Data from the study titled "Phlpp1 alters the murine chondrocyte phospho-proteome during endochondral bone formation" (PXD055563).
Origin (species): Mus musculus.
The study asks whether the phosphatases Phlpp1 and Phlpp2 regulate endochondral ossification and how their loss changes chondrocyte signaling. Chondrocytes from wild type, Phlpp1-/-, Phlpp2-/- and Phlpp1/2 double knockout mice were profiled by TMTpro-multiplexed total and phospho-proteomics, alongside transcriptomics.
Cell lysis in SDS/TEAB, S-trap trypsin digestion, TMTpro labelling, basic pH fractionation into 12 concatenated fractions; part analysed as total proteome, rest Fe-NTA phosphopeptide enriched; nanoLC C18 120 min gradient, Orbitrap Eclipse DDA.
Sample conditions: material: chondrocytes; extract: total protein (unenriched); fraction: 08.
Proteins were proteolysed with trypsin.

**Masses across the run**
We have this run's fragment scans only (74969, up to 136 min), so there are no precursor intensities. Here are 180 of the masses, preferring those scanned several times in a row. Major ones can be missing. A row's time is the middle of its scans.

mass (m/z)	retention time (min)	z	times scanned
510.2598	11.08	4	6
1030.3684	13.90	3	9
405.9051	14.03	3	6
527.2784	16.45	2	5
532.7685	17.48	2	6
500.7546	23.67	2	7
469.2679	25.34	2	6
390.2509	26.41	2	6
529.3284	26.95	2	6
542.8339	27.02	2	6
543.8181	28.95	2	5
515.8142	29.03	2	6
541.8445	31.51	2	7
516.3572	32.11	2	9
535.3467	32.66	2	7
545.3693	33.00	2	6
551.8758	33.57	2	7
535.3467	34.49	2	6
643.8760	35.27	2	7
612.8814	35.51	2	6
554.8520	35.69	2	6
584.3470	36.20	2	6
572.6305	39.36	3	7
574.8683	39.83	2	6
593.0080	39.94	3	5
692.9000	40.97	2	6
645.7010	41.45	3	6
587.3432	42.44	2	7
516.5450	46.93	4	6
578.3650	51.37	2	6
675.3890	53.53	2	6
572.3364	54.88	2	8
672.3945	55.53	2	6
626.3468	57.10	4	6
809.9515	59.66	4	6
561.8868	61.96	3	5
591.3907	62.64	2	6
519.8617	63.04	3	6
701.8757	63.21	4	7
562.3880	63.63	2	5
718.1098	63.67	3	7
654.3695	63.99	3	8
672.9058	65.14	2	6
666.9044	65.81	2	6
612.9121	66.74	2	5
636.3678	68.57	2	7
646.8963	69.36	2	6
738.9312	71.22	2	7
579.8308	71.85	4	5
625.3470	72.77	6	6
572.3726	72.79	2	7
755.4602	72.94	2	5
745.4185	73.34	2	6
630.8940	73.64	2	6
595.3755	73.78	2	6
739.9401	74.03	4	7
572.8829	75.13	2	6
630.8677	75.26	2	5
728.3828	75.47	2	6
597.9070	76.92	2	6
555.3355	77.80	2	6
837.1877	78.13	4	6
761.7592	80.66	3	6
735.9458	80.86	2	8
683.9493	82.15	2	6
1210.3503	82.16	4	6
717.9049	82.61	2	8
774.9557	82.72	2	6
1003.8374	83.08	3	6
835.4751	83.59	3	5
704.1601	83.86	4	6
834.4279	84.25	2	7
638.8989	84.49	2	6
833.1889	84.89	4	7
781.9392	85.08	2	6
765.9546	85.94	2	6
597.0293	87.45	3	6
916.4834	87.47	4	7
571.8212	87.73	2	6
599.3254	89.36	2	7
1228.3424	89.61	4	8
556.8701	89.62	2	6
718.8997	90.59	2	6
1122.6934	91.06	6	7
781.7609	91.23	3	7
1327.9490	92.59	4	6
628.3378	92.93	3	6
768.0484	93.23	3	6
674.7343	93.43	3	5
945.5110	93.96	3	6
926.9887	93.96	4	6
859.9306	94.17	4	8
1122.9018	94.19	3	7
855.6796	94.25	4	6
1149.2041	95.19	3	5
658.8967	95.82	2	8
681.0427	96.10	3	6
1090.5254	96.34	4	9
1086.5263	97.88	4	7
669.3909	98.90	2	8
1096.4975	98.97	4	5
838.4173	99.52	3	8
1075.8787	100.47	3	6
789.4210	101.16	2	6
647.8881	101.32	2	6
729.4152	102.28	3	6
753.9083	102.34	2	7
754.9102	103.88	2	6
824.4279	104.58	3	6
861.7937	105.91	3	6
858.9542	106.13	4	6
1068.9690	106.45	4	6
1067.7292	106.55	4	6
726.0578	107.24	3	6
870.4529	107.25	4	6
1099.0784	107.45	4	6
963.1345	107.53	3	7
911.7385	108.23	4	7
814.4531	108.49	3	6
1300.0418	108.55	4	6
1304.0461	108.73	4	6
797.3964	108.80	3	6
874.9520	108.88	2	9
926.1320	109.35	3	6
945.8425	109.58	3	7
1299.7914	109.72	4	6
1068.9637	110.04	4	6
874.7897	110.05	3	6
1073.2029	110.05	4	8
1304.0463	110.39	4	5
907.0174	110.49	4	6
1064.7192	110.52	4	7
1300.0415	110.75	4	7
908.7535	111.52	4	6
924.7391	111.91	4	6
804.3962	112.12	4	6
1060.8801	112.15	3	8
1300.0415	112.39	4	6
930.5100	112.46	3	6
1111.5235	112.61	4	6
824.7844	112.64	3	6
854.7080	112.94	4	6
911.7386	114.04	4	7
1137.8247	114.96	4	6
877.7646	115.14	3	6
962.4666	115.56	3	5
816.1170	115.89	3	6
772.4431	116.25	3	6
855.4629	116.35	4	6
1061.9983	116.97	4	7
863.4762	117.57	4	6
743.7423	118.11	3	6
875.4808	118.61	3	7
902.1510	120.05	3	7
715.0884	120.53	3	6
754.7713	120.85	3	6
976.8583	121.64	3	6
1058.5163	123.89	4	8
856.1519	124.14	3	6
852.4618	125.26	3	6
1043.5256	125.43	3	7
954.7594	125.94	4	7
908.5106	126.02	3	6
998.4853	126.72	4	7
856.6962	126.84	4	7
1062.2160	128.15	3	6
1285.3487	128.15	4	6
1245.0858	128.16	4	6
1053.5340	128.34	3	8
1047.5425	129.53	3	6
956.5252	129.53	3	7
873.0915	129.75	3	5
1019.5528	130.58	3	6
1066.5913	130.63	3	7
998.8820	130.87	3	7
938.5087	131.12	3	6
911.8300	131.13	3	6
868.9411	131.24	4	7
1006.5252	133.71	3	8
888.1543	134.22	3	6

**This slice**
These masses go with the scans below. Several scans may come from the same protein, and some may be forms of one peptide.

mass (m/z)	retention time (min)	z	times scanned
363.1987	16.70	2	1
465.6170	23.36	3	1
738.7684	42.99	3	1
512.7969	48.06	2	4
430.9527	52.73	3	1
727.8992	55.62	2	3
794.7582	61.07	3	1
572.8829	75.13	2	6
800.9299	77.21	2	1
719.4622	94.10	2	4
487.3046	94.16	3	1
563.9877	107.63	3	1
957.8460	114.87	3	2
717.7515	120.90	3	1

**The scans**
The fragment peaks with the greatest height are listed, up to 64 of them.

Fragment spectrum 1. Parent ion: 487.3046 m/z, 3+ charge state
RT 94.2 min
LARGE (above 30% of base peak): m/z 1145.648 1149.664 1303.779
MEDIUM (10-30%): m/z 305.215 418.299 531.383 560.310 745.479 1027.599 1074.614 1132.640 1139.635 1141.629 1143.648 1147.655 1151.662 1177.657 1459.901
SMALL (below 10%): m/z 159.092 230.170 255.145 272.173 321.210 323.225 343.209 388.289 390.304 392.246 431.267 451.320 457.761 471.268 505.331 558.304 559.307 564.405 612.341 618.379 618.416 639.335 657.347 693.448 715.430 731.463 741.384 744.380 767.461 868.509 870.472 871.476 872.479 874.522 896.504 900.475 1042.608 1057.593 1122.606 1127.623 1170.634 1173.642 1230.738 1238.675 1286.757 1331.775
Match: [TMTpro]-IIVDELK[TMTpro], carrying a sodium ion in place of a proton (+21.982 Da) at an undetermined site
Assignment confidence: 40%
What each peak is:
305.215 → whole tag
390.304 → a1
418.299 → b1
451.320 → y1
531.383 → b2
564.405 → y2
715.430 → y3
745.479 → b4
868.509 → a5
896.504 → b5
1042.608 → y6
1459.901 → precursor

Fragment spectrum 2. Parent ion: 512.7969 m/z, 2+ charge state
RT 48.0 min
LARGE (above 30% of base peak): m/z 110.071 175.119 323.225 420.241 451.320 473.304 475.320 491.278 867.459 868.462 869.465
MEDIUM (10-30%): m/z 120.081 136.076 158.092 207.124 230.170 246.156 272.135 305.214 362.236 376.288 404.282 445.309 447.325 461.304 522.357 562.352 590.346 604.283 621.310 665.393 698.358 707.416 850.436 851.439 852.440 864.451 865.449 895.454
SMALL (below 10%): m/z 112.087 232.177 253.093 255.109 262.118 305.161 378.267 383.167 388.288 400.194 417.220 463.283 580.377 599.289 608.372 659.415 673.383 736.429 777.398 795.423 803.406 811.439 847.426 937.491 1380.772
Match: [TMTpro]-VGFGANR
Assignment confidence: 98%
What each peak is:
112.087 → immonium R-NH3
120.081 → immonium F
158.092 → y1-NH3
175.119 → y1
272.135 → y2-NH3
305.214 → whole tag
376.288 → a1
400.194 → y4-NH3
404.282 → b1
417.220 → y4
461.304 → b2
580.377 → a3
604.283 → y6-NH3
608.372 → b3
621.310 → y6
665.393 → b4
736.429 → b5

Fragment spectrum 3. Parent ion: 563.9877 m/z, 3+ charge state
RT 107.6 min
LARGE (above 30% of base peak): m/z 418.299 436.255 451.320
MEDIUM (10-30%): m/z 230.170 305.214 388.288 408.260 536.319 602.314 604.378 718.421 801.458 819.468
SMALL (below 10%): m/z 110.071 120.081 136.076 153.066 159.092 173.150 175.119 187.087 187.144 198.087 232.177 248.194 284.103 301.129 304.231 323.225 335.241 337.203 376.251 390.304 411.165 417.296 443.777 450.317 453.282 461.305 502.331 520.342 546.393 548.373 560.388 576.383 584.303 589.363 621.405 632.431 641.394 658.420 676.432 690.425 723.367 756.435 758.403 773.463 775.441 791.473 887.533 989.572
Match: [TMTpro]-LWNTLGVC[Trioxidation]K[TMTpro]
Assignment confidence: 90%
What each peak is:
159.092 → immonium W
301.129 → internal-WN
305.214 → whole tag
390.304 → a1
418.299 → b1
451.320 → y1
576.383 → a2
584.303 → y2-H2O
602.314 → y2
604.378 → b2
690.425 → a3
718.421 → b3
758.403 → y4
791.473 → a4
801.458 → b4-H2O
819.468 → b4
989.572 → b6

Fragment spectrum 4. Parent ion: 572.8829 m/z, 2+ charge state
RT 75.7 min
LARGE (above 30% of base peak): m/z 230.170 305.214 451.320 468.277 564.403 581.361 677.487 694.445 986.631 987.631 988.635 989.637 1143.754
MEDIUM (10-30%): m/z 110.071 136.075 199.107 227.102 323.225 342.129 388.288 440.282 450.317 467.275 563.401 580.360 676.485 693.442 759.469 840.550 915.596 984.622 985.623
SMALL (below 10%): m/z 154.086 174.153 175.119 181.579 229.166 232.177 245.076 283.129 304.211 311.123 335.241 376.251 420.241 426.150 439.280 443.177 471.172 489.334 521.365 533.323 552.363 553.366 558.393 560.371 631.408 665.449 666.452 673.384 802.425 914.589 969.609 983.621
Match: unidentified

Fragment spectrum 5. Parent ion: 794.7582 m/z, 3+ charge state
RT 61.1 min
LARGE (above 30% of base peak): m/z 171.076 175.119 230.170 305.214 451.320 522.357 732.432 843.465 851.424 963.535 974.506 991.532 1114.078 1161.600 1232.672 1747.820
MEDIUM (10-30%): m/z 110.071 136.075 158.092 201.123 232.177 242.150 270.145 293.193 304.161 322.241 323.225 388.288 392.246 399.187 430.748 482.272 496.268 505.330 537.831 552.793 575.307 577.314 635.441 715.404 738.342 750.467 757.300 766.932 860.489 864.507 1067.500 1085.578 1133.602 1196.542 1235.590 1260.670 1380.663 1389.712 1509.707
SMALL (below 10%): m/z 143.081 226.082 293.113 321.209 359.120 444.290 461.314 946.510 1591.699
Match: [TMTpro]-RVGDAGMP[Oxidation]GVEENDLAK[TMTpro]
Assignment confidence: 98%
What each peak is:
143.081 → internal-P[Oxidation]G-CO
171.076 → internal-P[Oxidation]G
270.145 → internal-P[Oxidation]GV
305.214 → whole tag
359.120 → internal-END
399.187 → internal-P[Oxidation]GVE
430.748 → b6++
451.320 → y1
461.314 → b1
496.268 → b7++
505.330 → y2-NH3
522.357 → y2
552.793 → b8++
635.441 → y3
715.404 → b4-NH3
732.432 → b4
750.467 → y4
843.465 → b6-NH3
860.489 → b6
864.507 → y5
963.535 → a7
974.506 → b7-NH3
991.532 → b7
1133.602 → a9
1161.600 → b9
1232.672 → a10
1260.670 → b10
1389.712 → b11
1747.820 → b14

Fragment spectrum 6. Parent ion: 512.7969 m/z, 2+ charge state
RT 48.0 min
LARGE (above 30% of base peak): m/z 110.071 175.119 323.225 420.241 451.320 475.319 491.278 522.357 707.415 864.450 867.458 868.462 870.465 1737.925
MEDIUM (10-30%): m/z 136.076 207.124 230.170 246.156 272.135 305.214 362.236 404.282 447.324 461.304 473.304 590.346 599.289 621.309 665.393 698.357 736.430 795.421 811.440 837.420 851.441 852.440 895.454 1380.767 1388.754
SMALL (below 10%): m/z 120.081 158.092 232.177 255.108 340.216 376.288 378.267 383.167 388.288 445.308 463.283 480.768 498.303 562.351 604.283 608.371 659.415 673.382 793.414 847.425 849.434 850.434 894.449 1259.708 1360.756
Same precursor as scan 2 and at about the same time. The peaks in common include scan 2's b1, b2, b3, b4, b5, y1 and y6.
Match: [TMTpro]-VGFGANR
Assignment confidence: 90%
What each peak is:
120.081 → immonium F
158.092 → y1-NH3
175.119 → y1
272.135 → y2-NH3
305.214 → whole tag
376.288 → a1
404.282 → b1
461.304 → b2
604.283 → y6-NH3
608.371 → b3
621.309 → y6
665.393 → b4
736.430 → b5

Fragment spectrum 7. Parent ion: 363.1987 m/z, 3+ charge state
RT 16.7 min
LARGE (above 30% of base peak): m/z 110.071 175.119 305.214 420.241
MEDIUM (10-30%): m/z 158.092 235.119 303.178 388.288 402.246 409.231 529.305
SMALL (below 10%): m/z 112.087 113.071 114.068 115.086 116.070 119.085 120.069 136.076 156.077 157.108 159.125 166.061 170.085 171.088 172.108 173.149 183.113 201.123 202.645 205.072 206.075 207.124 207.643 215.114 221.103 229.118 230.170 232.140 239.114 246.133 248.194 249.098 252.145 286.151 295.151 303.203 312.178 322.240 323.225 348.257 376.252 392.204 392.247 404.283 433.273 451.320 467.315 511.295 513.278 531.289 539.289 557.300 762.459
Match: [TMTpro]-DHEVAGR
Assignment confidence: 99%
What each peak is:
110.071 → immonium H
112.087 → immonium R-NH3
157.108 → y1-H2O
158.092 → y1-NH3
175.119 → y1
201.123 → internal-EV-CO
215.114 → y2-NH3
229.118 → internal-EV
232.140 → y2
286.151 → y3-NH3
303.178 → y3
305.214 → whole tag
392.247 → a1
402.246 → y4
420.241 → b1
513.278 → y5-H2O
529.305 → a2
531.289 → y5
539.289 → b2-H2O
557.300 → b2

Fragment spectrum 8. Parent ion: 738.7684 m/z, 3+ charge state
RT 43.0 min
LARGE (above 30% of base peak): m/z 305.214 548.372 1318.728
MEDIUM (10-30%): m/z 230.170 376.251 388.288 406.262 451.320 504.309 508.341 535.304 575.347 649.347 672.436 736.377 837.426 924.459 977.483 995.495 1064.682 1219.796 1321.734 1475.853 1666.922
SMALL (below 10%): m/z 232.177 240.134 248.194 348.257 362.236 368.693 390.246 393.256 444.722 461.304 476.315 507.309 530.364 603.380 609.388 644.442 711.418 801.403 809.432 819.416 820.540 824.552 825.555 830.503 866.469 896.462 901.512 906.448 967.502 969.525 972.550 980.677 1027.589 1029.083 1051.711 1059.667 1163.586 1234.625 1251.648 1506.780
Match: [TMTpro]-TENSTSAPAAK[TMTpro]PK[TMTpro]
Assignment confidence: 99%
What each peak is:
240.134 → internal-APA
305.214 → whole tag
406.262 → b1
451.320 → y1
507.309 → a2
530.364 → y2-H2O
535.304 → b2
548.372 → y2
649.347 → b3
672.436 → internal-PAAK[TMTpro]
736.377 → b4
809.432 → a5
819.416 → b5-H2O
837.426 → b5
896.462 → a6
906.448 → b6-H2O
924.459 → b6
967.502 → a7
977.483 → b7-H2O
980.677 → y3
995.495 → b7
1051.711 → y4
1163.586 → b9
1219.796 → y6
1234.625 → b10
1666.922 → b11

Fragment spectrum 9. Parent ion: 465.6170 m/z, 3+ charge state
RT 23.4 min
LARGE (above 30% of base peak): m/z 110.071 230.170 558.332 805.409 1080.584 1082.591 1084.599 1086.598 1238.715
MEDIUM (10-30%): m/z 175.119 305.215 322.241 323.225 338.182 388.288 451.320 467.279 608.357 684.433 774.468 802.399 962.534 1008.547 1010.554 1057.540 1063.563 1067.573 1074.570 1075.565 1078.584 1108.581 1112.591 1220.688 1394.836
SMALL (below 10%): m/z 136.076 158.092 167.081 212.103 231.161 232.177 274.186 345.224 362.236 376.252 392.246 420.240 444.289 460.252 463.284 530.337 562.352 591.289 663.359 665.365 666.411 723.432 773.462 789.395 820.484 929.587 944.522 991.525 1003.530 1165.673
Match: [TMTpro]-RNPGSQK[TMTpro]
Assignment confidence: 90%
What each peak is:
231.161 → b1++
305.215 → whole tag
451.320 → y1
558.332 → b2-NH3
562.352 → y2-NH3
666.411 → y3
723.432 → y4
820.484 → y5
944.522 → b6
1394.836 → precursor

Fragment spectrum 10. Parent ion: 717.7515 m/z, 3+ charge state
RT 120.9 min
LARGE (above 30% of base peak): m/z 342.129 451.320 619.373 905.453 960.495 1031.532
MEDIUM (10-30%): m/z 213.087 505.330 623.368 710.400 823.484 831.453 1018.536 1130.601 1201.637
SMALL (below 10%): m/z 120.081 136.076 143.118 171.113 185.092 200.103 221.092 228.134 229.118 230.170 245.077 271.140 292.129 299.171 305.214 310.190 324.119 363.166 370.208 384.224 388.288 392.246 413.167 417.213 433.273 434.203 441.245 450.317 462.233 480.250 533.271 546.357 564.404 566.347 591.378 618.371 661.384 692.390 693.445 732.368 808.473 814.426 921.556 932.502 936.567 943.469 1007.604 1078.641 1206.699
Match: [TMTpro]-QLDEDLLVLDELK[TMTpro]
Assignment confidence: 99%
What each peak is:
305.214 → whole tag
433.273 → b1
451.320 → y1
546.357 → b2
564.404 → y2
661.384 → b3
693.445 → y3
808.473 → y4
905.453 → b5
921.556 → y5
1018.536 → b6

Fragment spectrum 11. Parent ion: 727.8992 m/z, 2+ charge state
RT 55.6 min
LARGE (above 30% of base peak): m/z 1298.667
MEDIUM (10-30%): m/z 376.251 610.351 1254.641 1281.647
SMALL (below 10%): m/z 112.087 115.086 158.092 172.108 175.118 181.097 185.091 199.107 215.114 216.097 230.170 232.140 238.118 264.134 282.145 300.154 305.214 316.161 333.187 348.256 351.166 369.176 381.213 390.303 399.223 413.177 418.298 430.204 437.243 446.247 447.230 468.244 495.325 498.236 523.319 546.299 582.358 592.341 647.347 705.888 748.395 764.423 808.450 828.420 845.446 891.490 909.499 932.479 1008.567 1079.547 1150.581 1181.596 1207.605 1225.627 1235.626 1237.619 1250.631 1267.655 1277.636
Match: [TMTpro]-AFSPTTVNTGR
Assignment confidence: 99%
What each peak is:
112.087 → immonium R-NH3
158.092 → y1-NH3
175.118 → y1
215.114 → y2-NH3
232.140 → y2
282.145 → internal-PTT-H2O
300.154 → internal-PTT
305.214 → whole tag
316.161 → y3-NH3
333.187 → y3
348.256 → a1
376.251 → b1
399.223 → internal-PTTV
430.204 → y4-NH3
447.230 → y4
495.325 → a2
523.319 → b2
546.299 → y5
582.358 → a3
592.341 → b3-H2O
610.351 → b3
647.347 → y6
748.395 → y7
808.450 → b5
828.420 → y8-NH3
845.446 → y8
891.490 → b6-H2O
909.499 → b6
932.479 → y9
1008.567 → b7
1079.547 → y10

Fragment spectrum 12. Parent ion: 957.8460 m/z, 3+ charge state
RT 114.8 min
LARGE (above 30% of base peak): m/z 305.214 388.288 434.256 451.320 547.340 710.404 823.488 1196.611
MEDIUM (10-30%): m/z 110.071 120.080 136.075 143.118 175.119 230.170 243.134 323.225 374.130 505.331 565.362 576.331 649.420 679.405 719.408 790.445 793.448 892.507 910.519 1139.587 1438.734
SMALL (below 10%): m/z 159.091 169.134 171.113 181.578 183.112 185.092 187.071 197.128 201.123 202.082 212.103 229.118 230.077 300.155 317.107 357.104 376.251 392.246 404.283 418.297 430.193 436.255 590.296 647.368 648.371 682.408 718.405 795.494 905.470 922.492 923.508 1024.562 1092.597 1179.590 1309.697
Match: [TMTpro]-ELYLSNN[Deamidated]GIEVIEGLENNNK[TMTpro]
Assignment confidence: 98%
What each peak is:
136.075 → immonium Y
143.118 → internal-GI-CO
171.113 → internal-GI
183.112 → internal-LS-H2O
187.071 → internal-EG
201.123 → internal-LS
202.082 → internal-SN
229.118 → internal-EV
230.077 → internal-NN[Deamidated]
243.134 → internal-IE
300.155 → internal-GIE
305.214 → whole tag
317.107 → internal-SNN[Deamidated]
374.130 → internal-SNN[Deamidated]G
430.193 → internal-LSNN[Deamidated]
434.256 → b1
451.320 → y1
547.340 → b2
565.362 → y2
679.405 → y3
682.408 → a3
710.404 → b3
793.448 → y4
795.494 → a4
823.488 → b4
892.507 → b5-H2O
905.470 → y5-NH3
910.519 → b5
922.492 → y5
1024.562 → b6
1092.597 → y7
1139.587 → b7
1179.590 → b8-NH3
1196.611 → b8
1309.697 → b9
1438.734 → b10

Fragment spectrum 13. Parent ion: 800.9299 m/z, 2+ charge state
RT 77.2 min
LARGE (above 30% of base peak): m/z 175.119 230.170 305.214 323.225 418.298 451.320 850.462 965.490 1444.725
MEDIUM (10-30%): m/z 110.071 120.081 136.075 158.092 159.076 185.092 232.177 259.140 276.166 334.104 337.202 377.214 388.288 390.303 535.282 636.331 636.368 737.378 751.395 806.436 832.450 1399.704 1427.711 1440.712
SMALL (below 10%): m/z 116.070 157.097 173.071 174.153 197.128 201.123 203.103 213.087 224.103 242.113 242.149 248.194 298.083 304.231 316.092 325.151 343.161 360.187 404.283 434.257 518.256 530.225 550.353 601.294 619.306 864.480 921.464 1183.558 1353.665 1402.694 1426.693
Match: [TMTpro]-LW[Dioxidation]DLTTGTTTR
Assignment confidence: 90%
What each peak is:
158.092 → y1-NH3
175.119 → y1
259.140 → y2-NH3
276.166 → y2
305.214 → whole tag
360.187 → y3-NH3
377.214 → y3
390.303 → a1
418.298 → b1
518.256 → y5-NH3
535.282 → y5
619.306 → y6-NH3
636.331 → y6
636.368 → b2
737.378 → y7
751.395 → b3
832.450 → y8-H2O
850.462 → y8
864.480 → b4
965.490 → y9
1183.558 → y10

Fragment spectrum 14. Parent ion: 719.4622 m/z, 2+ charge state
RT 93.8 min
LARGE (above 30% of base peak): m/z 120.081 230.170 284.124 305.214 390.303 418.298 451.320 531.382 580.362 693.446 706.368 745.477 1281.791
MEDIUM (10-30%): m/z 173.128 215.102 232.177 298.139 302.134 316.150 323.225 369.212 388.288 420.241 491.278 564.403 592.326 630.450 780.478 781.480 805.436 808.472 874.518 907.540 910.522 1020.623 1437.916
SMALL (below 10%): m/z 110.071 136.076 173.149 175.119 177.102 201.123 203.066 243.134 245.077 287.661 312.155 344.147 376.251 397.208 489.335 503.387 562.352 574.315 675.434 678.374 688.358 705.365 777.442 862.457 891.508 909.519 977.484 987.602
Match: [TMTpro]-IIVDELK[TMTpro]
Assignment confidence: 99%
What each peak is:
305.214 → whole tag
344.147 → internal-VDE
390.303 → a1
418.298 → b1
451.320 → y1
503.387 → a2
531.382 → b2
564.403 → y2
630.450 → b3
675.434 → y3-H2O
693.446 → y3
745.477 → b4
808.472 → y4
874.518 → b5
907.540 → y5
987.602 → b6
1020.623 → y6
1437.916 → precursor

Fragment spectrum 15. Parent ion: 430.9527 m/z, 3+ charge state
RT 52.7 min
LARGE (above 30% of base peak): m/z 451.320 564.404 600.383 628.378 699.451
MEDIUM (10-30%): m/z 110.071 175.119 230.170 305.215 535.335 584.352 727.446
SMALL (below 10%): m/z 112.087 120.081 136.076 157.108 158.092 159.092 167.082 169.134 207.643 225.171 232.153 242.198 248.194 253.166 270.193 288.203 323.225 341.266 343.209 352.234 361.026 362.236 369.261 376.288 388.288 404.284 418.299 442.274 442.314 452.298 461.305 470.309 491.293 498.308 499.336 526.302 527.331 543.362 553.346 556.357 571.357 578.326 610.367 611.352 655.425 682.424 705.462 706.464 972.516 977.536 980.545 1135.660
Match: RLVTTGVLK[TMTpro]
Assignment confidence: 99%
What each peak is:
112.087 → immonium R-NH3
242.198 → a2
253.166 → b2-NH3
270.193 → b2
305.215 → whole tag
341.266 → a3
352.234 → b3-NH3
369.261 → b3
442.314 → a4
451.320 → y1
452.298 → b4-H2O
470.309 → b4
543.362 → a5
553.346 → b5-H2O
564.404 → y2
571.357 → b5
600.383 → a6
610.367 → b6-H2O
611.352 → b6-NH3
628.378 → b6
699.451 → a7
727.446 → b7

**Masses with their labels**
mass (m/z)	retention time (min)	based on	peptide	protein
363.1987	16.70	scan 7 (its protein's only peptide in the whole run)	[TMTpro]-DHEVAGR	Pals1 (rests on one peptide)
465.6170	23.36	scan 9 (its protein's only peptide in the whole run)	[TMTpro]-RNPGSQK[TMTpro]	Phkb (rests on one peptide)
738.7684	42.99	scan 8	[TMTpro]-TENSTSAPAAK[TMTpro]PK[TMTpro]	H1-0
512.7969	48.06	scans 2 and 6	[TMTpro]-VGFGANR	Golm2
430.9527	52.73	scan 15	RLVTTGVLK[TMTpro]	H1-0
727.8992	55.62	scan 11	[TMTpro]-AFSPTTVNTGR	Sec61a1
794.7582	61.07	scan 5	[TMTpro]-RVGDAGMP[Oxidation]GVEENDLAK[TMTpro]	Golm2
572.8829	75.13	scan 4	unassigned	-
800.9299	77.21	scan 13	[TMTpro]-LW[Dioxidation]DLTTGTTTR	Rack1
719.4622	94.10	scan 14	[TMTpro]-IIVDELK[TMTpro]	Rack1 (or a close relative)
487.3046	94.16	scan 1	[TMTpro]-IIVDELK[TMTpro], carrying a sodium ion in place of a proton (+21.982 Da) at an undetermined site (only a guess)	Rack1 (or a close relative), if the peptide is right
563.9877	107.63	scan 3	[TMTpro]-LWNTLGVC[Trioxidation]K[TMTpro]	Rack1
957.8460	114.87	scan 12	[TMTpro]-ELYLSNN[Deamidated]GIEVIEGLENNNK[TMTpro]	Ppp1r7
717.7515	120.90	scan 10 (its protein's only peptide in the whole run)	[TMTpro]-QLDEDLLVLDELK[TMTpro]	Zmym2 (rests on one peptide)

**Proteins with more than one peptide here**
- Scans 2, 5 and 6: 2 peptides of Protein GOLM2 (Golm2, Q6P2L7). These scans cover residues 2-8 and 244-260 of its 435 residues.
- Scans 3, 13 and 14: 3 peptides of Small ribosomal subunit protein RACK1 (Rack1, P68040). These scans cover residues 89-99, 131-139 and 265-271 of its 317 residues. 1 of the peptides could also come from a close relative. Scan 1 may belong here too.
- Scans 8 and 15: 2 peptides of Histone H1.0 (H1-0, P10922). These scans cover residues 2-14 and 74-82 of its 194 residues.